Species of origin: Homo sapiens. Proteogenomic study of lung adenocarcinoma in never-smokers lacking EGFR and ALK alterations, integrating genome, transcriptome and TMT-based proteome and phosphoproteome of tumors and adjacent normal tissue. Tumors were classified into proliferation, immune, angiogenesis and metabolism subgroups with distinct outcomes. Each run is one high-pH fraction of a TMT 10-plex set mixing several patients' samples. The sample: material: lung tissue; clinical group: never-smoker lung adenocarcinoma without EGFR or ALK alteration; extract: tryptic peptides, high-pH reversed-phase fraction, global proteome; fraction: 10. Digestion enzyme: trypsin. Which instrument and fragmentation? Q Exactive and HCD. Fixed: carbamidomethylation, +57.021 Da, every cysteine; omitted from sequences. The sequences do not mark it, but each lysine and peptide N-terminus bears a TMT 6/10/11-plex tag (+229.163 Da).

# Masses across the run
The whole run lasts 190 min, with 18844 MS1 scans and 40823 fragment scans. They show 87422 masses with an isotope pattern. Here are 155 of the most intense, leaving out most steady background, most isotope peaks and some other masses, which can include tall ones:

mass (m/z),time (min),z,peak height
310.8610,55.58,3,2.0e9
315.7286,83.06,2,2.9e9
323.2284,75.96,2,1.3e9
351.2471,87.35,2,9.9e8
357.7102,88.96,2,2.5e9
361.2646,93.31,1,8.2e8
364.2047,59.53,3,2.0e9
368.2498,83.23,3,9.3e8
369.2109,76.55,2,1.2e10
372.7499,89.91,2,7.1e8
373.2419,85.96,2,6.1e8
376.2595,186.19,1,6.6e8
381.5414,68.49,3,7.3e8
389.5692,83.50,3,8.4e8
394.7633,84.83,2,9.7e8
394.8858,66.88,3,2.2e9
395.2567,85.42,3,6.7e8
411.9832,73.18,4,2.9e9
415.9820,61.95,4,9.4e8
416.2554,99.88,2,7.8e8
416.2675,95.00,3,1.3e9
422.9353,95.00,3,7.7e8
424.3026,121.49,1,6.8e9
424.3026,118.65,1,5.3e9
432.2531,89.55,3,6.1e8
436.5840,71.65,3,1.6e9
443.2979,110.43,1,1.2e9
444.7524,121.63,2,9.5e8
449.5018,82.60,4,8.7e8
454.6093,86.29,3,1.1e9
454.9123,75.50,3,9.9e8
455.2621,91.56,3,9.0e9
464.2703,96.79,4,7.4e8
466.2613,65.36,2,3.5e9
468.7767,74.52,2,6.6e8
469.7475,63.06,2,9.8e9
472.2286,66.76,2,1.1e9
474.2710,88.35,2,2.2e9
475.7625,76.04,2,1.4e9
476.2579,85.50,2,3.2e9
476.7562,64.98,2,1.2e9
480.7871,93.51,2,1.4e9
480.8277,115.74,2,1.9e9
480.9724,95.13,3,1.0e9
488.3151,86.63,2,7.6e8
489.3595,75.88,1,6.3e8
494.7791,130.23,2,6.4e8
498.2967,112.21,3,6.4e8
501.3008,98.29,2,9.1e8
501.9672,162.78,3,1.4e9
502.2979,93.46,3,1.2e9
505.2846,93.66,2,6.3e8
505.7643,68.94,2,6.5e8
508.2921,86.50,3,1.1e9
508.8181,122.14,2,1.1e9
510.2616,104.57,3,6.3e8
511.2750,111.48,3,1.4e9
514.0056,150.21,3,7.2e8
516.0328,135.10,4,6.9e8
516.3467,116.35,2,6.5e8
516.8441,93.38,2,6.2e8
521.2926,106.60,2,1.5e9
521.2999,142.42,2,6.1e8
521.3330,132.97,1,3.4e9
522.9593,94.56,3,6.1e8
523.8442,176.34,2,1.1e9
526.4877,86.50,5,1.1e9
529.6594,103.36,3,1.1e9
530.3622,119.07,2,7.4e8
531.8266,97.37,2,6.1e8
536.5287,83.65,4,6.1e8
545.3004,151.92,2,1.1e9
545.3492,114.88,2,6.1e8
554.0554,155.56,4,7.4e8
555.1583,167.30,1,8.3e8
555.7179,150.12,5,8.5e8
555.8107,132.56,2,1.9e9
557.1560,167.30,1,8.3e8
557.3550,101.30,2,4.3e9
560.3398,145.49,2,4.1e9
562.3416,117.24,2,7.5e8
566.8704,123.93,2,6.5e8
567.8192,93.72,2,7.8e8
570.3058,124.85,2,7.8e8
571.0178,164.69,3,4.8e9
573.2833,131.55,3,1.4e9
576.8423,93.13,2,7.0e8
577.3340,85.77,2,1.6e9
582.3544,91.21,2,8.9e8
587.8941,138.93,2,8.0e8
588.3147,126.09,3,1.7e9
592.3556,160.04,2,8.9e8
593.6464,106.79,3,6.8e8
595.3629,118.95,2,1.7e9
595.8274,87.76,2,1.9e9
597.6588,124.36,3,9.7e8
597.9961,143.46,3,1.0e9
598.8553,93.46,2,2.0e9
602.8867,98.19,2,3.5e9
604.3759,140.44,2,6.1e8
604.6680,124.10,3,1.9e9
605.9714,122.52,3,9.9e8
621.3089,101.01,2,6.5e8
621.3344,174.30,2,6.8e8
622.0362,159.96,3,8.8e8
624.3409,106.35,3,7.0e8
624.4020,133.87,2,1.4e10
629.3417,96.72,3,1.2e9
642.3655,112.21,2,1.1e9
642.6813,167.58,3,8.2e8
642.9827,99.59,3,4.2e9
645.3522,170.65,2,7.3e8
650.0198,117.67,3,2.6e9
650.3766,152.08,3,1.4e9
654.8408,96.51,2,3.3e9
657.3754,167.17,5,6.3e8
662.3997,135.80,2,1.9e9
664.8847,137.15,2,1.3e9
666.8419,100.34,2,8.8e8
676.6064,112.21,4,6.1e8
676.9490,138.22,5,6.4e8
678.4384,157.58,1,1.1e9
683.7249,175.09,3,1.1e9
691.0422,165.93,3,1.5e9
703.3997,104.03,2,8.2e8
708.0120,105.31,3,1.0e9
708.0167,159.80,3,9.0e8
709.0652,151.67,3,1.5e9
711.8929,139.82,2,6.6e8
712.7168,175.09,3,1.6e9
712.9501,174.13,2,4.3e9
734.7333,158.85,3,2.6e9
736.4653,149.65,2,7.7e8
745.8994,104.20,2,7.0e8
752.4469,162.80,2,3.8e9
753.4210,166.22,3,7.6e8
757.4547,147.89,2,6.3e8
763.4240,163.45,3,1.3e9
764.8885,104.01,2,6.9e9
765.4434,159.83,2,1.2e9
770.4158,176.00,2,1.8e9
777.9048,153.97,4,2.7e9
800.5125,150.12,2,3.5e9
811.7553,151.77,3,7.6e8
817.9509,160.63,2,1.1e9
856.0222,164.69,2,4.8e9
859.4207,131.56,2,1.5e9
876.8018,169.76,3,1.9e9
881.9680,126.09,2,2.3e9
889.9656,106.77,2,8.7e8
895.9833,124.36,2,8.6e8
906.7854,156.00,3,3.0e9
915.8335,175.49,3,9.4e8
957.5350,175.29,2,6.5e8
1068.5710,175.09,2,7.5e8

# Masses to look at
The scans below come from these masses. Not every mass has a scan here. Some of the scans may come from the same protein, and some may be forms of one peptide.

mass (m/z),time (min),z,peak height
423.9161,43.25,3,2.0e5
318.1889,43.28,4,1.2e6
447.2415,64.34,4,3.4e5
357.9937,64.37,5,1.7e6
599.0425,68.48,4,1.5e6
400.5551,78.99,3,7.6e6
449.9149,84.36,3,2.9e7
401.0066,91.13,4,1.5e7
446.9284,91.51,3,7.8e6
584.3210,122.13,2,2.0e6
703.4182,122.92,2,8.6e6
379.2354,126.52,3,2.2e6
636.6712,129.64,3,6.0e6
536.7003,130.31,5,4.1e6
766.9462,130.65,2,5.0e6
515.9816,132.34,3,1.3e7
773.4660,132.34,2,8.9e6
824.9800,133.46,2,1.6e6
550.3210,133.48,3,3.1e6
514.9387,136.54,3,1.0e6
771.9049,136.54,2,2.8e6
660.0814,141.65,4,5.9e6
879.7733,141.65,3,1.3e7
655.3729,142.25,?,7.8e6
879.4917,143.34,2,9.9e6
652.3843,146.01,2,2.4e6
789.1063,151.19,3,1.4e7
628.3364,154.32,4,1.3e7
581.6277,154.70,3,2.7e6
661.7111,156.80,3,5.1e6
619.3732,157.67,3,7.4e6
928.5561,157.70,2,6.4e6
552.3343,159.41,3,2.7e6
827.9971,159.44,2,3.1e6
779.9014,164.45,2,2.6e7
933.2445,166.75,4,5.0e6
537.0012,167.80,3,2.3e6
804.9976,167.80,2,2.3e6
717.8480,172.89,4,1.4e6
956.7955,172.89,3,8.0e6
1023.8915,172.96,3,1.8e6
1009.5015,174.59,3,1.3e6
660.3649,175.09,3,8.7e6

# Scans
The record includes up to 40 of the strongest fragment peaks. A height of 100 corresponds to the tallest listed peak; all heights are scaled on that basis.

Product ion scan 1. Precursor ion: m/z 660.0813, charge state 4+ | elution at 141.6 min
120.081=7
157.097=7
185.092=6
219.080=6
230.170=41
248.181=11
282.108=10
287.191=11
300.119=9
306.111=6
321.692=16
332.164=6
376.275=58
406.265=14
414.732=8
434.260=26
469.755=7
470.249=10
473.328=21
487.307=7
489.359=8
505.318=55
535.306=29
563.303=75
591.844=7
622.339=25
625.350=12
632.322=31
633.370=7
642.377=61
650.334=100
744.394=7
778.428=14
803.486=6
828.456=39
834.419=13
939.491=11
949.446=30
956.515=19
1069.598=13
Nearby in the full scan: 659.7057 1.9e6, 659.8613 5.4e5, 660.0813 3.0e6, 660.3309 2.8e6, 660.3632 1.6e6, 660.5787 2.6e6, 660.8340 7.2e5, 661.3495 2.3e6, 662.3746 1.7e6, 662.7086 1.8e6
Matched peaks:
* 376.275 = y1 +K
* 505.318 = y2 +E
* 642.377 = y3 +H
* 321.692 = y3²⁺
* 828.456 = y4 +W
* 414.732 = y4²⁺
* 956.515 = y5 +Q
* 1069.598 = y6 +L
* 535.306 = y6²⁺
* 591.844 = y7²⁺ +L
* 744.394 = y10²⁺ +SAM[+15.9949]
* 287.191 = b1 +G
* 434.260 = b2 +F
* 563.303 = b3 +E
* 650.334 = b4 +S
* 834.419 = b6 +PS
* 949.446 = b7 +D
* 487.307 = y2-H2O
* 625.350 = y3-NH3
* 939.491 = y5-NH3
* 469.755 = y5-H2O²⁺
* 470.249 = y5-NH3²⁺
* 632.322 = b4-H2O
* 406.265 = a2
* 622.339 = a4
* 157.097 = int. SP-CO
* 185.092 = int. SP
* 219.080 = int. AM[+15.9949]
* 282.108 = int. PSD-H2O
* 300.119 = int. PSD
* 306.111 = int. SAM[+15.9949]
* 332.164 = int. AM[+15.9949]L
* 120.081 = immonium F
* 230.170 = intact tag
Best match: GFESPSDNSSAM[+15.9949]LLQWHEK
Assignment confidence: 99%
From: Actin-related protein 2/3 complex subunit 5 (ARPC5, O15511)

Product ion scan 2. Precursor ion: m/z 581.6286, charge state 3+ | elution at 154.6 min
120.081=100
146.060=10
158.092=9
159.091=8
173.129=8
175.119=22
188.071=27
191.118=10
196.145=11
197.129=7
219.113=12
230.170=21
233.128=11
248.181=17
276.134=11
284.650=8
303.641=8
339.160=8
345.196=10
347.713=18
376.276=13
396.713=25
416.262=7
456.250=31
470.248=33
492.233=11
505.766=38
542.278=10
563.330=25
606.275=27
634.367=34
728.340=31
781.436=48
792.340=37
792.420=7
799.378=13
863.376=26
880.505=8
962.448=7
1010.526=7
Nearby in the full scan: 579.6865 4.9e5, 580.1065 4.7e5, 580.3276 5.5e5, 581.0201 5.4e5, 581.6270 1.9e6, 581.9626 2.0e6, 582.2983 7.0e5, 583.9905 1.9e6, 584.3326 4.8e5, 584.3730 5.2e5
Matched peaks:
* 175.119 = y1 +R
* 416.262 = y3 +QL
* 563.330 = y4 +F
* 634.367 = y5 +A
* 781.436 = y6 +F
* 880.505 = y7 +V
* 345.196 = b1 +D
* 492.233 = b2 +M[+15.9949]
* 606.275 = b3 +N
* 792.340 = b5 +AD
* 863.376 = b6 +A
* 962.448 = b7 +V
* 158.092 = y1-NH3
* 542.278 = b3-CH4SO
* 728.340 = b5-CH4SO
* 799.378 = b6-CH4SO
* 191.118 = int. FA-CO
* 219.113 = int. FA
* 276.134 = int. FQ
* 120.081 = immonium F
* 230.170 = intact tag
Best match: DM[+15.9949]NADAVFAFQLR
Assignment confidence: 99%
From: Bifunctional 3'-phosphoadenosine 5'-phosphosulfate synthase 1 (PAPSS1, O43252)

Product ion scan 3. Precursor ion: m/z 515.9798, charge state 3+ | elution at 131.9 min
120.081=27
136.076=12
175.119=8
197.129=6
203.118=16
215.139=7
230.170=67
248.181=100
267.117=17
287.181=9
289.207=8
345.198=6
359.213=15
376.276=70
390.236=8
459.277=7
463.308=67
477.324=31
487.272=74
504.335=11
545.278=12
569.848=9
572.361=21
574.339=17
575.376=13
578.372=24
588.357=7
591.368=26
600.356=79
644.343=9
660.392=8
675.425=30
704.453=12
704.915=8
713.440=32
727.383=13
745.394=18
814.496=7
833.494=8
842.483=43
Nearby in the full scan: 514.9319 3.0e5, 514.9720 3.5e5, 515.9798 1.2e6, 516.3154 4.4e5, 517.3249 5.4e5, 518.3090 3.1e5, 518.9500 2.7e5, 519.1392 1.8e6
Matched peaks:
* 376.276 = y1 +K
* 463.308 = y2 +S
* 591.368 = y3 +Q
* 704.453 = y4 +L
* 833.494 = y5 +E
* 359.213 = b1 +E
* 487.272 = b2 +Q
* 600.356 = b3 +I
* 713.440 = b4 +I
* 842.483 = b5 +E
* 574.339 = y3-NH3
* 287.181 = y3-H2O²⁺
* 459.277 = a2
* 572.361 = a3
* 230.170 = intact tag
Best match: EQIIELQSK
Assignment confidence: 99%
From: RB1-inducible coiled-coil protein 1 (RB1CC1, Q8TDY2)

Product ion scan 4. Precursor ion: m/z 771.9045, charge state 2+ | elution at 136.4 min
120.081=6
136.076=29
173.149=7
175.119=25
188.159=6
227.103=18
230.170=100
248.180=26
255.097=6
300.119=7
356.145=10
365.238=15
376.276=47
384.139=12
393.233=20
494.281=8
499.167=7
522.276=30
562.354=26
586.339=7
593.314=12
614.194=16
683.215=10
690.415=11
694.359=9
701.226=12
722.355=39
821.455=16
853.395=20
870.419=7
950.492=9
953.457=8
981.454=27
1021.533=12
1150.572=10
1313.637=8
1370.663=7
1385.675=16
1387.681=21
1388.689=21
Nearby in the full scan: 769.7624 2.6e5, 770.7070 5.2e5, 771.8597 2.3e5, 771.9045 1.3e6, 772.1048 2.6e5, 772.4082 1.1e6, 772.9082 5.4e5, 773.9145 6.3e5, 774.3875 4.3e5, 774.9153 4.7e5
Matched peaks:
* 376.276 = y1 +K
* 562.354 = y2 +W
* 690.415 = y3 +Q
* 821.455 = y4 +M
* 950.492 = y5 +E
* 1021.533 = y6 +A
* 1150.572 = y7 +E
* 393.233 = b1 +Y
* 522.276 = b2 +E
* 593.314 = b3 +A
* 722.355 = b4 +E
* 853.395 = b5 +M
* 981.454 = b6 +Q
* 365.238 = a1
* 494.281 = a2
* 694.359 = a4
* 953.457 = a6
* 136.076 = immonium Y
* 230.170 = intact tag
Best match: YEAEMQWK
Assignment confidence: 99%
From: NADH dehydrogenase [ubiquinone] 1 beta subcomplex subunit 10 (NDUFB10, O96000)

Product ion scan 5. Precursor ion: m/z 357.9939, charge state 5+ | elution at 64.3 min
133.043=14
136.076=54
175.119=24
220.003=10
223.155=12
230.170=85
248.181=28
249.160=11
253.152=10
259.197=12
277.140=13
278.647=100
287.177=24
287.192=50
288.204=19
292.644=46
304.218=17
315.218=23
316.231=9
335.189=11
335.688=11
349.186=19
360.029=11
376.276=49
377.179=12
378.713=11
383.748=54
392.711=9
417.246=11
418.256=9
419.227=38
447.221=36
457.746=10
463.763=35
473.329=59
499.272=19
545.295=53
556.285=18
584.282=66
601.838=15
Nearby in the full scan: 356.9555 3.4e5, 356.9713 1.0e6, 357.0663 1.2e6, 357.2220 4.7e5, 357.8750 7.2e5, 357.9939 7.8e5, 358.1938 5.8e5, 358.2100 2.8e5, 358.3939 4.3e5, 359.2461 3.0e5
Matched peaks:
* 376.276 = y1 +K
* 473.329 = y2 +P
* 315.218 = y3²⁺ +R
* 383.748 = y4²⁺ +H
* 463.763 = y5²⁺ +C
* 545.295 = y6²⁺ +Y
* 601.838 = y7²⁺ +I
* 287.192 = b1 +G
* 447.221 = b2 +C
* 584.282 = b3 +H
* 292.644 = b3²⁺
* 349.186 = b4²⁺ +I
* 259.197 = a1
* 419.227 = a2
* 556.285 = a3
* 133.043 = immonium C(cam)
* 136.076 = immonium Y
* 230.170 = intact tag
Best match: GCHIYCHRPK
Assignment confidence: 99%
From: Bromodomain adjacent to zinc finger domain protein 2A (BAZ2A, Q9UIF9)

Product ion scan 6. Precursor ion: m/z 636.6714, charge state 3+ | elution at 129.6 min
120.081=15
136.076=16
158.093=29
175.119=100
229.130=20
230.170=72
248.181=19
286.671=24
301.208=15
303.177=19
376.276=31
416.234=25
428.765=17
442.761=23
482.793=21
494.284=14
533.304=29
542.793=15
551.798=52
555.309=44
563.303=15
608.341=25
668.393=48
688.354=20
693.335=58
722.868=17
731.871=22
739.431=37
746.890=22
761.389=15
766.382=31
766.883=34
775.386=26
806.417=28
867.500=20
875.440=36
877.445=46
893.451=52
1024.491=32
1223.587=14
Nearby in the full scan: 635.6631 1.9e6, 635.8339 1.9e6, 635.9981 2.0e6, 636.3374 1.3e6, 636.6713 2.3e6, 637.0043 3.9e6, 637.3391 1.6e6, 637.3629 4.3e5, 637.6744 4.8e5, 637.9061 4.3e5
Matched peaks:
* 175.119 = y1 +R
* 533.304 = y5
* 693.335 = y6 +C
* 806.417 = y7 +I
* 893.451 = y8 +S
* 1024.491 = y9 +M
* 1223.587 = y11 +AQ
* 746.890 = y13²⁺ +RL
* 301.208 = b1 +A
* 416.234 = b2 +D
* 286.671 = b3²⁺ +R
* 442.761 = b6²⁺ +LAQ
* 551.798 = b8²⁺ +MS
* 608.341 = b9²⁺ +I
* 688.354 = b10²⁺ +C
* 731.871 = b11²⁺ +S
* 775.386 = b12²⁺ +S
* 158.093 = y1-NH3
* 229.130 = y2-NH3
* 875.440 = y8-H2O
* 555.309 = b3-NH3
* 668.393 = b4-NH3
* 739.431 = b5-NH3
* 542.793 = b8-H2O²⁺
* 722.868 = b11-H2O²⁺
* 766.382 = b12-H2O²⁺
* 230.170 = intact tag
* 766.883 = b12-H2O²⁺ 13C
Best match: ADRLAQMSICSSLAR
Assignment confidence: 99%
From: 3'(2'),5'-bisphosphate nucleotidase 1 (BPNT1, O95861)

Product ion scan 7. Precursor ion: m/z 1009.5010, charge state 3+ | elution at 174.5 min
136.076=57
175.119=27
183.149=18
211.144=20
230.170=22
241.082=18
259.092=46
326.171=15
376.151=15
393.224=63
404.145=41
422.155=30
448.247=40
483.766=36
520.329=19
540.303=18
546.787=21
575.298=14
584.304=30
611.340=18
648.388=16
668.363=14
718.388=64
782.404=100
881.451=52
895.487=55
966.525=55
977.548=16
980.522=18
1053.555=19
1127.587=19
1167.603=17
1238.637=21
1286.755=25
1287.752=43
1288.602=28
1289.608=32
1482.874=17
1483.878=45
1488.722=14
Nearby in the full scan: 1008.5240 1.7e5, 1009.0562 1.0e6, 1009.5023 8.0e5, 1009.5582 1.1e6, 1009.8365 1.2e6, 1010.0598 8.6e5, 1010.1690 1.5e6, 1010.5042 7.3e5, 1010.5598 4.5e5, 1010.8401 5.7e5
Matched peaks: no ion series assigned
Best match: no reliable match

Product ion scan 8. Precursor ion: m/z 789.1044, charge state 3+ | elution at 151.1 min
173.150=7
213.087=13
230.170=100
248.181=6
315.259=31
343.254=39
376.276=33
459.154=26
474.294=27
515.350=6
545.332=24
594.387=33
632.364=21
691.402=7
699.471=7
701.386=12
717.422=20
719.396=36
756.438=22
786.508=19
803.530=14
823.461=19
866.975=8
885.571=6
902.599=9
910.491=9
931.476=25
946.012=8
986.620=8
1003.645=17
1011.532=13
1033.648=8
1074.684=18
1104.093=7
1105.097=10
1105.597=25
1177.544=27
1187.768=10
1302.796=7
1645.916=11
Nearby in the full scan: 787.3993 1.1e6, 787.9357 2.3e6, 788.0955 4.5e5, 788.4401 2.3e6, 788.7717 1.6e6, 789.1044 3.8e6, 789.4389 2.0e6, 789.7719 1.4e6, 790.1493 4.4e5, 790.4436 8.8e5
Matched peaks:
* 376.276 = y1 +K
* 803.530 = y5
* 902.599 = y6 +V
* 1003.645 = y7 +T
* 1074.684 = y8 +A
* 1187.768 = y9 +L
* 594.387 = y9²⁺
* 1302.796 = y10 +D
* 717.422 = y11²⁺ +M
* 1645.916 = y13 +PD
* 823.461 = y13²⁺
* 866.975 = y14²⁺ +S
* 910.491 = y15²⁺ +S
* 946.012 = y16²⁺ +A
* 1011.532 = y17²⁺ +M
* 343.254 = b1 +I
* 474.294 = b2 +M
* 545.332 = b3 +A
* 632.364 = b4 +S
* 719.396 = b5 +S
* 931.476 = b7 +PD
* 1177.544 = b9 +MD
* 515.350 = y2-NH3
* 699.471 = y4-NH3
* 786.508 = y5-NH3
* 885.571 = y6-NH3
* 986.620 = y7-NH3
* 701.386 = b5-H2O
* 315.259 = a1
* 691.402 = a5
* 213.087 = int. PD
* 459.154 = int. PDMD
* 230.170 = intact tag
Best match: IMASSPDMDLATVSALRK with an M+1 precursor
Assignment confidence: 99%
From: Pyrroline-5-carboxylate reductase 1, mitochondrial (PYCR1, P32322)

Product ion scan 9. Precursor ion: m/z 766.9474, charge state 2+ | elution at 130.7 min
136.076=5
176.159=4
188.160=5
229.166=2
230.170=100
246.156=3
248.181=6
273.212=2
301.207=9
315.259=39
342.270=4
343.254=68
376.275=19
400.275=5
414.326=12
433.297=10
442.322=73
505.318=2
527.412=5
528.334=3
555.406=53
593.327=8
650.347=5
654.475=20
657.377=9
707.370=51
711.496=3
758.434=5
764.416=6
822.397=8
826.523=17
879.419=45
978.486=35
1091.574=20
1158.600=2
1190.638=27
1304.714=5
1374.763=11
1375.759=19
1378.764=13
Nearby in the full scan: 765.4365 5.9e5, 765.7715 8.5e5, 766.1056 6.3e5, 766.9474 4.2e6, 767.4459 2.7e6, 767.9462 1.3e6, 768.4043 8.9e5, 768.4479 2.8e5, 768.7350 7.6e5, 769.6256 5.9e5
Matched peaks:
* 376.275 = y1 +K
* 433.297 = y2 +G
* 593.327 = y3 +C
* 650.347 = y4 +G
* 707.370 = y5 +G
* 822.397 = y6 +D
* 879.419 = y7 +G
* 978.486 = y8 +V
* 1091.574 = y9 +I
* 1190.638 = y10 +V
* 343.254 = b1 +I
* 442.322 = b2 +V
* 555.406 = b3 +I
* 654.475 = b4 +V
* 711.496 = b5 +G
* 826.523 = b6 +D
* 315.259 = a1
* 414.326 = a2
* 527.412 = a3
* 758.434 = precursor-NH3²⁺
* 230.170 = intact tag
Best match: IVIVGDGGCGK
Assignment confidence: 99%
From: Rho-related GTP-binding protein RhoF (RHOF, Q9HBH0)
Likely co-fragmented peptide: AVQEIMQEK, 2+, precursor 767.44. Ions: b2 400.275, y2 505.318, b3 528.334, b4 657.377, y4 764.416, b8 1158.600

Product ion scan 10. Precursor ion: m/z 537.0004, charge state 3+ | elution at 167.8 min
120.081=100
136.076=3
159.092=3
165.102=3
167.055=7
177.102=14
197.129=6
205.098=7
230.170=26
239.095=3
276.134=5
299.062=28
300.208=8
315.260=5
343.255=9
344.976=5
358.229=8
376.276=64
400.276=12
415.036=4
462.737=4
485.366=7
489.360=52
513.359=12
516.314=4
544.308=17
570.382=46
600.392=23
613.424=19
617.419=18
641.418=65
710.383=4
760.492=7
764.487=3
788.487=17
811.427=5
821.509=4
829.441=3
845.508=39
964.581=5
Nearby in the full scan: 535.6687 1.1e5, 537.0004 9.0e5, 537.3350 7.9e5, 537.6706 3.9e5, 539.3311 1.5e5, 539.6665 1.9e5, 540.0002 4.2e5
Matched peaks:
* 376.276 = y1 +K
* 489.360 = y2 +L
* 617.419 = y3 +Q
* 764.487 = y4 +F
* 821.509 = y5 +G
* 343.255 = b1 +L
* 400.276 = b2 +G
* 513.359 = b3 +L
* 570.382 = b4 +G
* 641.418 = b5 +A
* 788.487 = b6 +F
* 845.508 = b7 +G
* 600.392 = y3-NH3
* 315.260 = a1
* 485.366 = a3
* 613.424 = a5
* 760.492 = a6
* 177.102 = int. FG-CO
* 205.098 = int. FG
* 276.134 = int. FQ
* 120.081 = immonium F
* 230.170 = intact tag
Best match: LGLGAFGFQLK
Assignment confidence: 99%
From: 3'(2'),5'-bisphosphate nucleotidase 1 (BPNT1, O95861)

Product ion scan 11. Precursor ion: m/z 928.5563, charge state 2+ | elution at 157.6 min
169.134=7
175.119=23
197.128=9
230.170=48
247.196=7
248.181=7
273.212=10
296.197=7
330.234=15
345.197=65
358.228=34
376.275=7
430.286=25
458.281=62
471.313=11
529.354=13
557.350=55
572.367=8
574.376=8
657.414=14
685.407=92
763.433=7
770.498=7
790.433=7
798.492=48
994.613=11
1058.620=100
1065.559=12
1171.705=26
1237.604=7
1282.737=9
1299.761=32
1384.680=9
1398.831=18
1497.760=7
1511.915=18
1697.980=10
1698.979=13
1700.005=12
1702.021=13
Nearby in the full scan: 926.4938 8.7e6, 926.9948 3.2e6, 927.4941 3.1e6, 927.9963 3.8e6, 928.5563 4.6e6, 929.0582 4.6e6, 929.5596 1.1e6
Matched peaks:
* 175.119 = y1 +R
* 763.433 = y7
* 1058.620 = y10 +PVV
* 1171.705 = y11 +L
* 1299.761 = y12 +Q
* 1398.831 = y13 +V
* 1511.915 = y14 +L
* 345.197 = b1 +D
* 458.281 = b2 +L
* 557.350 = b3 +V
* 685.407 = b4 +Q
* 798.492 = b5 +L
* 994.613 = b7 +PV
* 1282.737 = y12-NH3
* 430.286 = a2
* 529.354 = a3
* 657.414 = a4
* 770.498 = a5
* 169.134 = int. PV-CO
* 197.128 = int. PV
* 296.197 = int. PVV
* 230.170 = intact tag
Best match: DLVQLPVVTSSTIVR
Assignment confidence: 99%
From: Protein transport protein Sec24A (SEC24A, O95486)

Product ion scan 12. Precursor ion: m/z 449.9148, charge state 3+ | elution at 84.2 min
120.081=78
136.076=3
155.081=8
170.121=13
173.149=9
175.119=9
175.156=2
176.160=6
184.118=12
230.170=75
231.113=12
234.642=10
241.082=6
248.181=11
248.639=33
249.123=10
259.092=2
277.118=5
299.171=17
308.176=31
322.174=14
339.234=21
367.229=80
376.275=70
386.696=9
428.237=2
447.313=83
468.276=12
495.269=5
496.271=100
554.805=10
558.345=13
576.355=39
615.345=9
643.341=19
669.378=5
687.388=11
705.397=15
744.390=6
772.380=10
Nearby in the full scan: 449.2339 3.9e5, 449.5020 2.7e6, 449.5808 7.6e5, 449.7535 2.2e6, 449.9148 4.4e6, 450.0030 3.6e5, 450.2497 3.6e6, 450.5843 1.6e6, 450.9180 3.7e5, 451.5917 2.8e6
Matched peaks:
* 376.275 = y1 +K
* 447.313 = y2 +A
* 576.355 = y3 +E
* 705.397 = y4 +E
* 367.229 = b1 +H
* 184.118 = b1²⁺
* 496.271 = b2 +E
* 248.639 = b2²⁺
* 643.341 = b3 +F
* 322.174 = b3²⁺
* 772.380 = b4 +E
* 386.696 = b4²⁺
* 558.345 = y3-H2O
* 687.388 = y4-H2O
* 339.234 = a1
* 468.276 = a2
* 615.345 = a3
* 744.390 = a4
* 241.082 = int. EE-H2O
* 249.123 = int. EF-CO
* 259.092 = int. EE
* 277.118 = int. EF
* 120.081 = immonium F
* 230.170 = intact tag
Best match: HEFEEAK
Assignment confidence: 99%
From: Mannosyl-oligosaccharide 1,2-alpha-mannosidase IA (MAN1A1, P33908)

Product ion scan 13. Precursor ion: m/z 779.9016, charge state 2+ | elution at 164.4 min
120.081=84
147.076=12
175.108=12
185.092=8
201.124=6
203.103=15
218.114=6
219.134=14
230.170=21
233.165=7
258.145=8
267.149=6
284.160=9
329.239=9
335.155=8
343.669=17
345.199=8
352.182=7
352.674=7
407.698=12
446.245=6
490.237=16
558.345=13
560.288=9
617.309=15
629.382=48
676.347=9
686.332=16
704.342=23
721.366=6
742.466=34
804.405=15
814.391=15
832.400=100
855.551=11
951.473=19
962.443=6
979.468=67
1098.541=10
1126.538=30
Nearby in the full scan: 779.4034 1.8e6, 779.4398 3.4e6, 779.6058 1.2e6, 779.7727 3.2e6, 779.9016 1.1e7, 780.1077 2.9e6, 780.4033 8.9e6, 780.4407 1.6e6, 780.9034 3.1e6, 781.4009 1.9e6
Matched peaks:
* 219.134 = y2 +TV
* 345.199 = b1 +D
* 446.245 = b2 +T
* 560.288 = b3 +N
* 617.309 = b4 +G
* 704.342 = b5 +S
* 832.400 = b6 +Q
* 979.468 = b7 +F
* 1126.538 = b8 +F
* 201.124 = y2-H2O
* 686.332 = b5-H2O
* 814.391 = b6-H2O
* 962.443 = b7-NH3
* 676.347 = a5
* 804.405 = a6
* 951.473 = a7
* 1098.541 = a8
* 175.108 = int. TT-CO
* 185.092 = int. TT-H2O
* 203.103 = int. TT
* 120.081 = immonium F
* 230.170 = intact tag
Best match: DTNGSQFFITTV
Assignment confidence: 99%
From: Peptidyl-prolyl cis-trans isomerase B (PPIB, P23284)

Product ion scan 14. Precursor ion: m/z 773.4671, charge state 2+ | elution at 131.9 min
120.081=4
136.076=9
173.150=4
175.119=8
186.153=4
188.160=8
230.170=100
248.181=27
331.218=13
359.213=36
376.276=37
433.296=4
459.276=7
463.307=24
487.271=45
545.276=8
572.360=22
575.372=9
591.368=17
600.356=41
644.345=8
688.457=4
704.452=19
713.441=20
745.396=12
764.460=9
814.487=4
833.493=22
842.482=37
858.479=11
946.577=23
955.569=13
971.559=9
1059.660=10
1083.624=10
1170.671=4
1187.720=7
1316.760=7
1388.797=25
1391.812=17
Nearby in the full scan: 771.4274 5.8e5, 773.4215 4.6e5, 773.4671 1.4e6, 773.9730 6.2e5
The same neutral mass as scan 3, in a different charge state and at about the same time. Shared peaks include scan 3's b3, b4, b5, y1, y2, y3, y4 and y5.
Matched peaks:
* 376.276 = y1 +K
* 463.307 = y2 +S
* 591.368 = y3 +Q
* 704.452 = y4 +L
* 833.493 = y5 +E
* 946.577 = y6 +I
* 1059.660 = y7 +I
* 1187.720 = y8 +Q
* 359.213 = b1 +E
* 487.271 = b2 +Q
* 600.356 = b3 +I
* 713.441 = b4 +I
* 842.482 = b5 +E
* 955.569 = b6 +L
* 1083.624 = b7 +Q
* 331.218 = a1
* 459.276 = a2
* 572.360 = a3
* 814.487 = a5
* 764.460 = precursor-H2O²⁺
* 230.170 = intact tag
Best match: EQIIELQSK
Assignment confidence: 99%
From: RB1-inducible coiled-coil protein 1 (RB1CC1, Q8TDY2)

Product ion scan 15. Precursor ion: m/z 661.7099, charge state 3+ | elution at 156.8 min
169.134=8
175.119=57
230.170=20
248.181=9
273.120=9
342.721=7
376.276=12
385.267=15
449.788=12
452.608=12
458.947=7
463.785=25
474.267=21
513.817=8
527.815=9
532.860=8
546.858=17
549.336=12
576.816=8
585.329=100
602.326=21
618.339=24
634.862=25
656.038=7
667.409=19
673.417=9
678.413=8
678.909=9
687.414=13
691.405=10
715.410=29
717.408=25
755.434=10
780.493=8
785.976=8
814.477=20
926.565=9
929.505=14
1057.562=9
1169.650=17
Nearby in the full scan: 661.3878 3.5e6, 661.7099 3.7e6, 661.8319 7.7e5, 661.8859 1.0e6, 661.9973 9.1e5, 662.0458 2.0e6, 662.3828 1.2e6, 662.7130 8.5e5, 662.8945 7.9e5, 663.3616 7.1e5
Matched peaks:
* 175.119 = y1 +R
* 474.267 = y4 +AID
* 602.326 = y5 +Q
* 715.410 = y6 +L
* 814.477 = y7 +V
* 929.505 = y8 +D
* 1057.562 = y9 +Q
* 342.721 = b4²⁺
* 926.565 = b6 +LE
* 463.785 = b6²⁺
* 527.815 = b7²⁺ +Q
* 1169.650 = b8 +D
* 585.329 = b8²⁺
* 634.862 = b9²⁺ +V
* 691.405 = b10²⁺ +L
* 755.434 = b11²⁺ +Q
* 273.120 = y2-NH3
* 667.409 = b4-NH3
* 780.493 = b5-NH3
* 576.816 = b8-NH3²⁺
* 656.038 = precursor-NH3³⁺
* 230.170 = intact tag
Best match: RLQGLEQDVLQAIDR
Assignment confidence: 99%
From: NCK-interacting protein with SH3 domain (NCKIPSD, Q9NZQ3)

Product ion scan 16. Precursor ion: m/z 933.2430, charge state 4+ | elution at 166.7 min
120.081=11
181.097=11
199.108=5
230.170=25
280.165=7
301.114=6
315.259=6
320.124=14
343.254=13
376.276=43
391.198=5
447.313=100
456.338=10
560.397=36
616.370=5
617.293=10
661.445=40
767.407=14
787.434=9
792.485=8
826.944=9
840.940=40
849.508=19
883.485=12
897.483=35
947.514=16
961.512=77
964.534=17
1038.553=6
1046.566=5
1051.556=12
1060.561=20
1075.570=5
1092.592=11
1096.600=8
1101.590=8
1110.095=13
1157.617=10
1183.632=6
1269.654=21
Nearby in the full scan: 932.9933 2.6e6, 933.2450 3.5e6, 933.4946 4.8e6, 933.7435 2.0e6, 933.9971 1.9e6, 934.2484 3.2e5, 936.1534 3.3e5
Matched peaks:
* 376.276 = y1 +K
* 447.313 = y2 +A
* 560.397 = y3 +I
* 661.445 = y4 +T
* 792.485 = y5 +M
* 849.508 = y6 +G
* 964.534 = y7 +D
* 1092.592 = y8 +Q
* 343.254 = b1 +L
* 456.338 = b2 +L
* 616.370 = b3 +C
* 787.434 = b6 +GGG
* 1157.617 = b10
* 767.407 = b13²⁺ +RGY
* 840.940 = b14²⁺ +F
* 897.483 = b15²⁺ +I
* 961.512 = b16²⁺ +Q
* 1060.561 = b18²⁺ +PT
* 1110.095 = b19²⁺ +V
* 1183.632 = b20²⁺ +F
* 1269.654 = b22²⁺ +GD
* 947.514 = y7-NH3
* 1075.570 = y8-NH3
* 1051.556 = b18-H2O²⁺
* 1101.590 = b19-NH3²⁺
* 315.259 = a1
* 181.097 = int. PT-H2O
* 199.108 = int. PT
* 301.114 = int. QDG
* 320.124 = int. FGD
* 617.293 = int. PTVFGD
* 120.081 = immonium F
* 230.170 = intact tag
Best match: LLCGGGIAADRGYFIQPTVFGDVQDGMTIAK with an M+1 precursor
Assignment confidence: 99%
From: Aldehyde dehydrogenase, mitochondrial (ALDH2, P05091)

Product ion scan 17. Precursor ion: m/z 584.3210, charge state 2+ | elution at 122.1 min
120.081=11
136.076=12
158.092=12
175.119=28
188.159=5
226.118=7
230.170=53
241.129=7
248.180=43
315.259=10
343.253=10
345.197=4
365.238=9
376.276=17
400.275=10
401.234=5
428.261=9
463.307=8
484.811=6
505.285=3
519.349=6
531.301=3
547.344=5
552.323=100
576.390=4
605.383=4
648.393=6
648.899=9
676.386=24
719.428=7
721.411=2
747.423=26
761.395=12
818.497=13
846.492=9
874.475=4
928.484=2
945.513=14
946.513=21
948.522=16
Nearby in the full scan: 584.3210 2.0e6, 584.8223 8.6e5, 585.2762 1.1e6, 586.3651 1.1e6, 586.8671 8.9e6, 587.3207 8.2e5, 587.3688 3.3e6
Matched peaks:
* 175.119 = y1 +R
* 343.253 = b1 +I
* 400.275 = b2 +G
* 547.344 = b3 +F
* 676.386 = b4 +E
* 747.423 = b5 +A
* 846.492 = b6 +V
* 158.092 = y1-NH3
* 428.261 = y4-CH4SO
* 761.395 = y7-CH4SO
* 315.259 = a1
* 519.349 = a3
* 648.393 = a4
* 719.428 = a5
* 818.497 = a6
* 552.323 = precursor-CH4SO²⁺
* 120.081 = immonium F
* 230.170 = intact tag
Best match: IGFEAVM[+15.9949]R
Assignment confidence: 99%
From: Protein transport protein Sec24A (SEC24A, O95486) (or a close relative)

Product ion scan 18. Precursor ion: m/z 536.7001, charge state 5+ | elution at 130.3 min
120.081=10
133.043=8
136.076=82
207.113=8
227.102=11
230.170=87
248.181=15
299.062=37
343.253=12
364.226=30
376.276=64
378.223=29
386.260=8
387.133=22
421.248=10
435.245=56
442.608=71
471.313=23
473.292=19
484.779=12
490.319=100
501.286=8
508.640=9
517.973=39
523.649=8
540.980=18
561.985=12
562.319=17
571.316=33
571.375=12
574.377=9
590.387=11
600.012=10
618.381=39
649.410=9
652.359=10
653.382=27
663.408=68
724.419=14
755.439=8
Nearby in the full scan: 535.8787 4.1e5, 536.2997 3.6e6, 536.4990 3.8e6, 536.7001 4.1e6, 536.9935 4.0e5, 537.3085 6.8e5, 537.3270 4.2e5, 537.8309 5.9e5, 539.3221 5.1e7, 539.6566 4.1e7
Matched peaks:
* 376.276 = y1 +K
* 490.319 = y2 +N
* 653.382 = y3 +Y
* 724.419 = y4 +A
* 343.253 = b1 +L
* 471.313 = b2 +Q
* 618.381 = b3 +F
* 755.439 = b4 +H
* 378.223 = b4²⁺
* 435.245 = b5²⁺ +N
* 484.779 = b6²⁺ +V
* 663.408 = b7²⁺ +K
* 442.608 = b7³⁺
* 517.973 = b9³⁺ +PE
* 571.316 = b10³⁺ +C
* 473.292 = y2-NH3
* 590.387 = a3
* 227.102 = int. PE
* 387.133 = int. PEC
* 571.375 = int. NVK
* 120.081 = immonium F
* 133.043 = immonium C(cam)
* 136.076 = immonium Y
* 230.170 = intact tag
Best match: LQFHNVKPECLEAYNK with an M+2 precursor
Assignment confidence: 99%
From: Protein NipSnap homolog 2 (NIPSNAP2, O75323)

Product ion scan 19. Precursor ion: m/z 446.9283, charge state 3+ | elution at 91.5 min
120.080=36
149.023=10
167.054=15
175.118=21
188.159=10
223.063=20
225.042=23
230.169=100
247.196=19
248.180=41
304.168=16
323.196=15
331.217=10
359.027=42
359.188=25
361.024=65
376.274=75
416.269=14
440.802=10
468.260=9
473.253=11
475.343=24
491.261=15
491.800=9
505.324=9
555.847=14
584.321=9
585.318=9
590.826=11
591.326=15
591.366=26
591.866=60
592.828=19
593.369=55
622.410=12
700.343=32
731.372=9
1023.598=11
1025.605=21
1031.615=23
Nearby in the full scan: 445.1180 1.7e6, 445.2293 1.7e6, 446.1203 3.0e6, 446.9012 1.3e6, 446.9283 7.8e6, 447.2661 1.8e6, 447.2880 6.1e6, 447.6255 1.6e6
Matched peaks:
* 376.274 = y1 +K
* 475.343 = y2 +V
* 622.410 = y3 +F
* 331.217 = b1 +T
* 359.188 = b4²⁺ +DRD
* 585.318 = b3-NH3
* 700.343 = b4-NH3
* 473.253 = b6-H2O²⁺
* 120.080 = immonium F
* 230.169 = intact tag
Best match: TDRDFVK
Assignment confidence: 90%
From: AT-rich interactive domain-containing protein 2 (ARID2, Q68CP9)

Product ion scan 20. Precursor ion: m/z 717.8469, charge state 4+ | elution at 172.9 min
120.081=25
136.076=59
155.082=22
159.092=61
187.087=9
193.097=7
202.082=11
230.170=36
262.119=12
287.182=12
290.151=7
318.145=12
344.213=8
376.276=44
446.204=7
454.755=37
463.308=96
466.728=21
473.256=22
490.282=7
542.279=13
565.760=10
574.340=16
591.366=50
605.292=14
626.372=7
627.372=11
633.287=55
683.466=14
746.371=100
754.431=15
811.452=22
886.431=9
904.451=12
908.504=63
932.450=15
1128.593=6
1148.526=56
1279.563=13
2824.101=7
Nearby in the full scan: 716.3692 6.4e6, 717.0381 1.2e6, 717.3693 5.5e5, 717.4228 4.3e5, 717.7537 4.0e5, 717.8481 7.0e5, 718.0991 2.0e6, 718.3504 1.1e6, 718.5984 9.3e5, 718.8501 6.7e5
Matched peaks:
* 376.276 = y1 +K
* 463.308 = y2 +S
* 591.366 = y3 +Q
* 754.431 = y4 +Y
* 811.452 = y5 +G
* 908.504 = y6 +P
* 454.755 = y6²⁺
* 1128.593 = y8 +GY
* 344.213 = b1 +N
* 473.256 = b2 +E
* 633.287 = b3 +C
* 746.371 = b4 +L
* 932.450 = b5 +W
* 1148.526 = b7 +TD
* 1279.563 = b8 +M
* 574.340 = y3-NH3
* 287.182 = y3-H2O²⁺
* 605.292 = a3
* 904.451 = a5
* 155.082 = int. PG
* 202.082 = int. SN
* 262.119 = int. NF
* 318.145 = int. GYP
* 446.204 = int. MLSN
* 120.081 = immonium F
* 136.076 = immonium Y
* 159.092 = immonium W
* 230.170 = intact tag
Best match: NECLWTDMLSNFGYPGYQSK
Assignment confidence: 99%
From: Metalloproteinase inhibitor 3 (TIMP3, P35625)

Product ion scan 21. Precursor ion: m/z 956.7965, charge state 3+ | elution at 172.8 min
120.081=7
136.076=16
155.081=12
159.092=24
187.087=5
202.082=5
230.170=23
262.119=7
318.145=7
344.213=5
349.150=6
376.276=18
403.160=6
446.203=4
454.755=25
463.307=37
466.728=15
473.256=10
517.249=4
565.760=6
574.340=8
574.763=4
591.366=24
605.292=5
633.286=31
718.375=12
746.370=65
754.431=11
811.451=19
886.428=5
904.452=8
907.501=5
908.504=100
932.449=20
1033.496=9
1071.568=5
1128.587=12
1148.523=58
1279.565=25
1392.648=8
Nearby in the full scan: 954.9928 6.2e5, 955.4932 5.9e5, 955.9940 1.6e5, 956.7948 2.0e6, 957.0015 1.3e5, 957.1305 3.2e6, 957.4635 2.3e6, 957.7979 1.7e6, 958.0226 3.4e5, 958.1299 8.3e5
The same neutral mass as scan 20, in a different charge state and at about the same time. Recurring here: that scan's y1, y2, y3, y4, y5, y6, y6²⁺ and y8.
Matched peaks:
* 376.276 = y1 +K
* 463.307 = y2 +S
* 591.366 = y3 +Q
* 754.431 = y4 +Y
* 811.451 = y5 +G
* 908.504 = y6 +P
* 454.755 = y6²⁺
* 1071.568 = y7 +Y
* 1128.587 = y8 +G
* 344.213 = b1 +N
* 473.256 = b2 +E
* 633.286 = b3 +C
* 746.370 = b4 +L
* 932.449 = b5 +W
* 1033.496 = b6 +T
* 1148.523 = b7 +D
* 1279.565 = b8 +M
* 1392.648 = b9 +L
* 574.340 = y3-NH3
* 605.292 = a3
* 718.375 = a4
* 904.452 = a5
* 155.081 = int. PG
* 202.082 = int. SN
* 262.119 = int. NF
* 318.145 = int. GYP
* 349.150 = int. SNF
* 403.160 = int. WTD
* 446.203 = int. MLSN
* 120.081 = immonium F
* 136.076 = immonium Y
* 159.092 = immonium W
* 230.170 = intact tag
Best match: NECLWTDMLSNFGYPGYQSK
Assignment confidence: 99%
From: Metalloproteinase inhibitor 3 (TIMP3, P35625)

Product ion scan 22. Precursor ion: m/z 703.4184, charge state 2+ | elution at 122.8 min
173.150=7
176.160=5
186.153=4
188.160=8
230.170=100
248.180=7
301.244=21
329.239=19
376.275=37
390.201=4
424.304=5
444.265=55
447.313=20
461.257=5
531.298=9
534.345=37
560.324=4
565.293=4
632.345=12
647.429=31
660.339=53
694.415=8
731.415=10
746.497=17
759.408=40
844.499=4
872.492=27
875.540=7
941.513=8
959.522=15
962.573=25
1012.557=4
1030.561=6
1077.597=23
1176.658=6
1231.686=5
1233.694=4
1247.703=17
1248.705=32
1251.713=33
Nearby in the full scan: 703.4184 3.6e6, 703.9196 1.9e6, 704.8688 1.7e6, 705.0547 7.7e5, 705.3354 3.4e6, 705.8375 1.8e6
Matched peaks:
* 376.275 = y1 +K
* 447.313 = y2 +A
* 534.345 = y3 +S
* 647.429 = y4 +L
* 746.497 = y5 +V
* 875.540 = y6 +E
* 962.573 = y7 +S
* 1077.597 = y8 +D
* 329.239 = b1 +V
* 444.265 = b2 +D
* 531.298 = b3 +S
* 660.339 = b4 +E
* 759.408 = b5 +V
* 872.492 = b6 +L
* 959.522 = b7 +S
* 1030.561 = b8 +A
* 941.513 = b7-H2O
* 1012.557 = b8-H2O
* 301.244 = a1
* 632.345 = a4
* 731.415 = a5
* 844.499 = a6
* 694.415 = precursor-H2O²⁺
* 230.170 = intact tag
Best match: VDSEVLSAK
Assignment confidence: 99%
From: MMS19 nucleotide excision repair protein homolog (MMS19, Q96T76)

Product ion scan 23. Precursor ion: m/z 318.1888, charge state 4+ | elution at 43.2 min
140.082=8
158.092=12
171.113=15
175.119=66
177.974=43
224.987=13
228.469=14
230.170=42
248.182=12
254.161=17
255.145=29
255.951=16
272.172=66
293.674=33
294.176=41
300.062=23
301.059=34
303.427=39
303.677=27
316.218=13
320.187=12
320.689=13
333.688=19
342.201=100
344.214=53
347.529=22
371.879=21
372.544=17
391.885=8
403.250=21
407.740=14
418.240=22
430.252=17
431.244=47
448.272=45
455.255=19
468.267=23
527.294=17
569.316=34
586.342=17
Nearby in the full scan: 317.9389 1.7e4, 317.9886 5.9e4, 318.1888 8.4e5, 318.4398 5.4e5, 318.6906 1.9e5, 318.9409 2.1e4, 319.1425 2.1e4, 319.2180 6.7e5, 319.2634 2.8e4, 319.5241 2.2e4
Matched peaks:
* 175.119 = y1 +R
* 272.172 = y2 +P
* 586.342 = y5 +TGR
* 293.674 = y5²⁺
* 342.201 = y6²⁺ +P
* 228.469 = y6³⁺
* 344.214 = b1 +N
* 431.244 = b2 +S
* 294.176 = b3²⁺ +R
* 158.092 = y1-NH3
* 254.161 = y2-H2O
* 255.145 = y2-NH3
* 468.267 = y4-NH3
* 569.316 = y5-NH3
* 333.688 = y6-NH3²⁺
* 455.255 = y8-NH3²⁺
* 316.218 = a1
* 403.250 = a2
* 230.170 = intact tag
Best match: NSRPTGRPR
Assignment confidence: 99%
From: Serine/arginine-rich splicing factor 10 (SRSF10, O75494)

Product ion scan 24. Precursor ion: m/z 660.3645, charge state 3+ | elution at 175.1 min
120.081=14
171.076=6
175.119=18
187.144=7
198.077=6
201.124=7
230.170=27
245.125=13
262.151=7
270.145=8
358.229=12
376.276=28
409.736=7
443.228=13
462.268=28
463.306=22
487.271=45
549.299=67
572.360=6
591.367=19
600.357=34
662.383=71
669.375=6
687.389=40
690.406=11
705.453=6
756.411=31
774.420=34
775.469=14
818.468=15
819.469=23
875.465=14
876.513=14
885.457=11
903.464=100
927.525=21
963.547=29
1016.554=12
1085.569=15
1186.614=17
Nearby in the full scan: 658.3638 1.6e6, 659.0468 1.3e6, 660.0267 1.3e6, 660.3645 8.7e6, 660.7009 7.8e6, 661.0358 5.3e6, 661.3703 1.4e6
Matched peaks:
* 175.119 = y1 +R
* 262.151 = y2 +S
* 462.268 = y4 +SL
* 549.299 = y5 +S
* 662.383 = y6 +L
* 775.469 = y7 +L
* 876.513 = y8 +T
* 963.547 = y9 +S
* 358.229 = b1 +Q
* 487.271 = b2 +E
* 600.357 = b3 +L
* 687.389 = b4 +S
* 774.420 = b5 +S
* 903.464 = b6 +E
* 1016.554 = b7 +L
* 245.125 = y2-NH3
* 669.375 = b4-H2O
* 756.411 = b5-H2O
* 885.457 = b6-H2O
* 1085.569 = b8-H2O
* 1186.614 = b9-H2O
* 572.360 = a3
* 875.465 = a6
* 201.124 = int. LS
* 230.170 = intact tag
Best match: QELSSELSTLLSSLSR
Assignment confidence: 99%
From: Nucleoporin NUP188 (NUP188, Q5SRE5)

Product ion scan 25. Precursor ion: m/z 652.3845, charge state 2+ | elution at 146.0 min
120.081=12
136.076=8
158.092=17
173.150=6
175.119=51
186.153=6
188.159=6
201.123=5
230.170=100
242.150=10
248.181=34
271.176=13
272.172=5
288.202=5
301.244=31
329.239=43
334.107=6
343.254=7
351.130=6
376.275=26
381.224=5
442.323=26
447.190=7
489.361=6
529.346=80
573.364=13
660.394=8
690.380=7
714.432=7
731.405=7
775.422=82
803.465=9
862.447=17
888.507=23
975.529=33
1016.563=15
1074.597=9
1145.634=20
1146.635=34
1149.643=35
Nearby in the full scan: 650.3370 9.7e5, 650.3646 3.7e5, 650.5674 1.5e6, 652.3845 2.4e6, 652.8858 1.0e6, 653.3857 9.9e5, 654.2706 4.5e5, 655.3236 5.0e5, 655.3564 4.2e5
Matched peaks:
* 175.119 = y1 +R
* 288.202 = y2 +I
* 529.346 = y4 +LQ
* 731.405 = y6 +SD
* 862.447 = y7 +M
* 975.529 = y8 +I
* 329.239 = b1 +V
* 442.323 = b2 +I
* 573.364 = b3 +M
* 660.394 = b4 +S
* 775.422 = b5 +D
* 888.507 = b6 +L
* 1016.563 = b7 +Q
* 158.092 = y1-NH3
* 271.176 = y2-NH3
* 301.244 = a1
* 242.150 = int. LQ
* 334.107 = int. MSD
* 447.190 = int. IMSD
* 230.170 = intact tag
Best match: VIMSDLQIR
Assignment confidence: 99%
From: Bromodomain adjacent to zinc finger domain protein 2A (BAZ2A, Q9UIF9)

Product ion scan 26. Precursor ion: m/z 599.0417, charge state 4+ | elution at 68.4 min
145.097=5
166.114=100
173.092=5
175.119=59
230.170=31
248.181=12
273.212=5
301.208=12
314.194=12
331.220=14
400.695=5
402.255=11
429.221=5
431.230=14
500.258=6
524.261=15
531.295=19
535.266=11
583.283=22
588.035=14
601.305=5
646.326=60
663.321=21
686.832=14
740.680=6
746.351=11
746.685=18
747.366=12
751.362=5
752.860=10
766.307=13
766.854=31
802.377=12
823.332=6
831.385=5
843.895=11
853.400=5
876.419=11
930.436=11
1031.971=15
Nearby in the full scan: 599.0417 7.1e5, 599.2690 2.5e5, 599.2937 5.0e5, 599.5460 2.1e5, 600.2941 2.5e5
Matched peaks:
* 175.119 = y1 +R
* 331.220 = y2 +R
* 166.114 = y2²⁺
* 431.230 = y8²⁺
* 524.261 = y10²⁺ +GE
* 583.283 = y16³⁺
* 301.208 = b1 +A
* 402.255 = b2 +T
* 531.295 = b3 +E
* 646.326 = b4 +D
* 747.366 = b5 +T
* 876.419 = b6 +E
* 766.854 = b12²⁺
* 802.377 = b13²⁺ +A
* 1031.971 = b18²⁺
* 314.194 = y2-NH3
* 429.221 = y3-NH3
* 500.258 = y4-NH3
* 601.305 = y5-NH3
* 686.832 = y13-NH3²⁺
* 843.895 = b14-H2O²⁺
* 930.436 = b16-NH3²⁺
* 273.212 = a1
* 145.097 = int. AT-CO
* 173.092 = int. AT
* 230.170 = intact tag
Best match: ATEDTEQGREGEATATADRR
Assignment confidence: 99%
From: Protein AHNAK2 (AHNAK2, Q8IVF2)

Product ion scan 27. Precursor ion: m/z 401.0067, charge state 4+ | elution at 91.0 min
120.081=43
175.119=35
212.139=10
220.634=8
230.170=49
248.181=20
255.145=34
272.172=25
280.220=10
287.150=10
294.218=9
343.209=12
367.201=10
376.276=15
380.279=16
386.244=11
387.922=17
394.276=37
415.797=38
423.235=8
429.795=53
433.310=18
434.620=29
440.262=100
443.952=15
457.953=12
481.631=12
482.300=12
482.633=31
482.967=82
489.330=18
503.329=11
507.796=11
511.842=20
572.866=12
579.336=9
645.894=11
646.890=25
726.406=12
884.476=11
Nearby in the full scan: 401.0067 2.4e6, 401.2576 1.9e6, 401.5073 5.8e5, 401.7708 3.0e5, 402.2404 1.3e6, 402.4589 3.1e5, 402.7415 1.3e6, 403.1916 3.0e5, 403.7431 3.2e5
Matched peaks:
* 175.119 = y1 +R
* 272.172 = y2 +P
* 343.209 = y3 +A
* 440.262 = y4 +P
* 220.634 = y4²⁺
* 507.796 = y9²⁺
* 294.218 = b1²⁺ +K
* 394.276 = b3²⁺ +LS
* 429.795 = b4²⁺ +A
* 503.329 = b5²⁺ +F
* 387.922 = b6³⁺ +R
* 443.952 = b8³⁺ +PA
* 255.145 = y2-NH3
* 423.235 = y4-NH3
* 579.336 = y5-NH3
* 726.406 = y6-NH3
* 884.476 = y8-NH3
* 572.866 = b6-NH3²⁺
* 120.081 = immonium F
* 230.170 = intact tag
Best match: KLSAFRPAPR
Assignment confidence: 99%
From: Pyrroline-5-carboxylate reductase 1, mitochondrial (PYCR1, P32322)

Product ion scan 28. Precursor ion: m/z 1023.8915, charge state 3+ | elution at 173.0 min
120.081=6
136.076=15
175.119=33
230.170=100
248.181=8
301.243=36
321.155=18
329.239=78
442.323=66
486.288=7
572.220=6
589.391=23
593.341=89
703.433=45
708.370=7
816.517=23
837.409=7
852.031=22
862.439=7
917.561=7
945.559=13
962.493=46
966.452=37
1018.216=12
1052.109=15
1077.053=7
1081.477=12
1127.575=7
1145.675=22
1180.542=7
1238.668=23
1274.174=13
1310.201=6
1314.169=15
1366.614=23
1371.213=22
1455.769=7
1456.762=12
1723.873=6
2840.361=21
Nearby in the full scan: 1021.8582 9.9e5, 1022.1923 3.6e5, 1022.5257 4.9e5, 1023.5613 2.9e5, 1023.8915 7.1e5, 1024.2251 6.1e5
Matched peaks:
* 175.119 = y1 +R
* 593.341 = y5
* 708.370 = y6 +D
* 837.409 = y7 +E
* 966.452 = y8 +E
* 1081.477 = y9 +D
* 1180.542 = y10 +V
* 1366.614 = y12 +GE
* 1723.873 = y13 +K
* 862.439 = y13²⁺
* 962.493 = y15²⁺ +SI
* 1314.169 = y21²⁺
* 329.239 = b1 +V
* 442.323 = b2 +L
* 589.391 = b3 +F
* 703.433 = b4 +N
* 816.517 = b5 +I
* 917.561 = b6 +T
* 1145.675 = b8 +LD
* 852.031 = b11²⁺ +SIK
* 1052.109 = b15²⁺
* 1238.668 = b18²⁺ +EED
* 1274.174 = b19²⁺ +A
* 321.155 = y2-NH3
* 301.243 = a1
* 120.081 = immonium F
* 136.076 = immonium Y
* 230.170 = intact tag
Best match: VLFNITLDSIKGEVDEEDAALYR with an M+1 precursor
Assignment confidence: 99%
From: Chaperone Ric-8A (RIC8A, Q9NPQ8)

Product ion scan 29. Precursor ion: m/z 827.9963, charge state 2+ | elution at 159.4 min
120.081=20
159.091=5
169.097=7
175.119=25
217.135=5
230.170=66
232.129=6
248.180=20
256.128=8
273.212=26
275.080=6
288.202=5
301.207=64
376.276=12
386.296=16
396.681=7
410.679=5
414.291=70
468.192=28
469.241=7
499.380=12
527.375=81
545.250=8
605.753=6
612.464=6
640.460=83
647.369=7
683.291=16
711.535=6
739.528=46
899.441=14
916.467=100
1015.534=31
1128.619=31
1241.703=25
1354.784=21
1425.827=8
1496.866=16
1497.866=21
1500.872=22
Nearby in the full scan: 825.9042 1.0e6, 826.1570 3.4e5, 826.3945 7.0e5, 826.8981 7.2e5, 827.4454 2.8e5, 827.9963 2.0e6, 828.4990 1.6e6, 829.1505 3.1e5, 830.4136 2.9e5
Matched peaks:
* 175.119 = y1 +R
* 288.202 = y2 +L
* 916.467 = y8
* 1015.534 = y9 +V
* 1128.619 = y10 +L
* 1241.703 = y11 +L
* 1354.784 = y12 +L
* 301.207 = b1 +A
* 414.291 = b2 +L
* 527.375 = b3 +L
* 640.460 = b4 +L
* 739.528 = b5 +V
* 545.250 = y4-NH3
* 899.441 = y8-NH3
* 273.212 = a1
* 386.296 = a2
* 499.380 = a3
* 612.464 = a4
* 711.535 = a5
* 169.097 = int. PA
* 256.128 = int. PAS
* 275.080 = int. NC
* 469.241 = int. PASVN
* 230.170 = intact tag
Best match: ALLLVPASVNCLR
Assignment confidence: 99%
From: Nucleoporin NUP188 (NUP188, Q5SRE5)

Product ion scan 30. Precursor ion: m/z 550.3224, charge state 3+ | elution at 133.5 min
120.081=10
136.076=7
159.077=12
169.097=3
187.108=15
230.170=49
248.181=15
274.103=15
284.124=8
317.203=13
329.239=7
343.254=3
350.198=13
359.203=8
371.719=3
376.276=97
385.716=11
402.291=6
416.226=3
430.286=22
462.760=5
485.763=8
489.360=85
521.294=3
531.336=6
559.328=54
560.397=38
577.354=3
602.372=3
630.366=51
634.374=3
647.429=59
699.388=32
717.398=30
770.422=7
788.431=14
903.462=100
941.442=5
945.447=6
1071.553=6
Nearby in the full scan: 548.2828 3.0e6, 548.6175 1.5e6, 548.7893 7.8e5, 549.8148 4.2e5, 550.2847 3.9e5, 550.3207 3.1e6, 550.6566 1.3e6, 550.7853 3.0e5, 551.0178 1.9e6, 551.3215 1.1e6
Matched peaks:
* 376.276 = y1 +K
* 489.360 = y2 +L
* 560.397 = y3 +A
* 647.429 = y4 +S
* 317.203 = b1 +S
* 430.286 = b2 +I
* 559.328 = b3 +E
* 630.366 = b4 +A
* 717.398 = b5 +S
* 788.431 = b6 +A
* 903.462 = b7 +D
* 699.388 = b5-H2O
* 770.422 = b6-H2O
* 1071.553 = b9-H2O
* 402.291 = a2
* 531.336 = a3
* 602.372 = a4
* 159.077 = int. AS
* 169.097 = int. VS-H2O
* 187.108 = int. VS
* 274.103 = int. SAD
* 230.170 = intact tag
Best match: SIEASADVSALK
Assignment confidence: 99%
From: Protein AHNAK2 (AHNAK2, Q8IVF2)

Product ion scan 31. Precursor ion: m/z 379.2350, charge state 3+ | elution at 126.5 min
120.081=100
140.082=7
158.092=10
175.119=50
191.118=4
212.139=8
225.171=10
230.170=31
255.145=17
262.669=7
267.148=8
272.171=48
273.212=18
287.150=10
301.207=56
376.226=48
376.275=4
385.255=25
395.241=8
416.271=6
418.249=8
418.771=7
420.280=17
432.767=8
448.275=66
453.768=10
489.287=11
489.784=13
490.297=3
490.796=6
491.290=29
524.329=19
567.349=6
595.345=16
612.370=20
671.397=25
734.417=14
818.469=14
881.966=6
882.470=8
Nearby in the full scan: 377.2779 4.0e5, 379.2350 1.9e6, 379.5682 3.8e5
Matched peaks:
* 175.119 = y1 +R
* 272.171 = y2 +P
* 385.255 = y3 +L
* 418.249 = y6²⁺ +FFR
* 301.207 = b1 +A
* 448.275 = b2 +F
* 595.345 = b3 +F
* 376.226 = b4²⁺ +R
* 432.767 = b5²⁺ +L
* 158.092 = y1-NH3
* 255.145 = y2-NH3
* 524.329 = y4-NH3
* 262.669 = y4-NH3²⁺
* 671.397 = y5-NH3
* 818.469 = y6-NH3
* 734.417 = b4-NH3
* 273.212 = a1
* 420.280 = a2
* 567.349 = a3
* 120.081 = immonium F
* 230.170 = intact tag
Best match: AFFRLPR
Assignment confidence: 99%
From: TBC1 domain family member 8 (TBC1D8, O95759)

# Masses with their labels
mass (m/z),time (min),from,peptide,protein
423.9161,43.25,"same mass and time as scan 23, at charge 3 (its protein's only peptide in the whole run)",NSRPTGRPR,SRSF10 (rests on one peptide)
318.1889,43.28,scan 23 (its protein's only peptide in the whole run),NSRPTGRPR,SRSF10 (rests on one peptide)
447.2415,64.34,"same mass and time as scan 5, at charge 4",GCHIYCHRPK,BAZ2A
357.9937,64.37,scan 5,GCHIYCHRPK,BAZ2A
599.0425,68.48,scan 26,ATEDTEQGREGEATATADRR,AHNAK2
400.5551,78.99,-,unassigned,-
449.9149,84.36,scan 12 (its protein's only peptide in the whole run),HEFEEAK,MAN1A1 (rests on one peptide)
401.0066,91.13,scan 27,KLSAFRPAPR,PYCR1
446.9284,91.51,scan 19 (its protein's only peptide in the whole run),TDRDFVK,ARID2 (rests on one peptide)
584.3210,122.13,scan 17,IGFEAVM[+15.9949]R,SEC24A (or a close relative)
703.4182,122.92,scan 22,VDSEVLSAK,MMS19
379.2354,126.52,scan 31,AFFRLPR,TBC1D8
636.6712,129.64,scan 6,ADRLAQMSICSSLAR,BPNT1
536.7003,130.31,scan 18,LQFHNVKPECLEAYNK with an M+2 precursor,NIPSNAP2
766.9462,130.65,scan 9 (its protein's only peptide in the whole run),IVIVGDGGCGK,RHOF (rests on one peptide)
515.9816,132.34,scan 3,EQIIELQSK,RB1CC1
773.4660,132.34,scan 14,EQIIELQSK,RB1CC1
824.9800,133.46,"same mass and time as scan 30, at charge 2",SIEASADVSALK,AHNAK2
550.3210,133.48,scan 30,SIEASADVSALK,AHNAK2
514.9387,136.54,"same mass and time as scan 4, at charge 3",YEAEMQWK,NDUFB10
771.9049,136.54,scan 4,YEAEMQWK,NDUFB10
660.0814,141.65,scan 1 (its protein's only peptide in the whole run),GFESPSDNSSAM[+15.9949]LLQWHEK,ARPC5 (rests on one peptide)
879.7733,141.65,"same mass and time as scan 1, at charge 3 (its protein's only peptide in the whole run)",GFESPSDNSSAM[+15.9949]LLQWHEK,ARPC5 (rests on one peptide)
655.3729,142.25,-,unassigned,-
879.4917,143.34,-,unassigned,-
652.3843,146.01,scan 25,VIMSDLQIR,BAZ2A
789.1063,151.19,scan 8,IMASSPDMDLATVSALRK with an M+1 precursor,PYCR1
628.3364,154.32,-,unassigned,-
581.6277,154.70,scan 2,DM[+15.9949]NADAVFAFQLR,PAPSS1
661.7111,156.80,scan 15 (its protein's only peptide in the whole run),RLQGLEQDVLQAIDR,NCKIPSD (rests on one peptide)
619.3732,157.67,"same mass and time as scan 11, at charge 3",DLVQLPVVTSSTIVR,SEC24A
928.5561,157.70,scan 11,DLVQLPVVTSSTIVR,SEC24A
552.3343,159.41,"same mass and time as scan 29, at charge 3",ALLLVPASVNCLR,NUP188
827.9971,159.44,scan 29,ALLLVPASVNCLR,NUP188
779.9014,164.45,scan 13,DTNGSQFFITTV,PPIB
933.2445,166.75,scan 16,LLCGGGIAADRGYFIQPTVFGDVQDGMTIAK with an M+1 precursor,ALDH2
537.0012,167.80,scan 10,LGLGAFGFQLK,BPNT1
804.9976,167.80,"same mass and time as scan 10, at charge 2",LGLGAFGFQLK,BPNT1
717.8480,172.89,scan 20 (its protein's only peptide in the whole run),NECLWTDMLSNFGYPGYQSK,TIMP3 (rests on one peptide)
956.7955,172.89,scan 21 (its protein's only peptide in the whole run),NECLWTDMLSNFGYPGYQSK,TIMP3 (rests on one peptide)
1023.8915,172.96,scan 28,VLFNITLDSIKGEVDEEDAALYR with an M+1 precursor,RIC8A
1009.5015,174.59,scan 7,unassigned,-
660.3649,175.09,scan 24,QELSSELSTLLSSLSR,NUP188

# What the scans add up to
- Scans 5 and 25: 2 peptides of Bromodomain adjacent to zinc finger domain protein 2A (BAZ2A, Q9UIF9). These scans cover residues 1528-1536 and 1700-1709 of its 1905 residues.
- Scans 6 and 10: 2 peptides of 3'(2'),5'-bisphosphate nucleotidase 1 (BPNT1, O95861). These scans cover residues 50-64 and 173-183 of its 308 residues.
- Scans 8 and 27: 2 peptides of Pyrroline-5-carboxylate reductase 1, mitochondrial (PYCR1, P32322). These scans cover residues 30-47 and 107-116 of its 319 residues.
- Scans 11 and 17: 2 peptides of Protein transport protein Sec24A (SEC24A, O95486). These scans cover residues 416-430 and 743-750 of its 1093 residues. 1 of the peptides could also come from a close relative.
- Scans 24 and 29: 2 peptides of Nucleoporin NUP188 (NUP188, Q5SRE5). These scans cover residues 1142-1154 and 1685-1700 of its 1749 residues.
- Scans 26 and 30: 2 peptides of Protein AHNAK2 (AHNAK2, Q8IVF2). These scans cover residues 605-624 and 2336-2347 of its 5795 residues.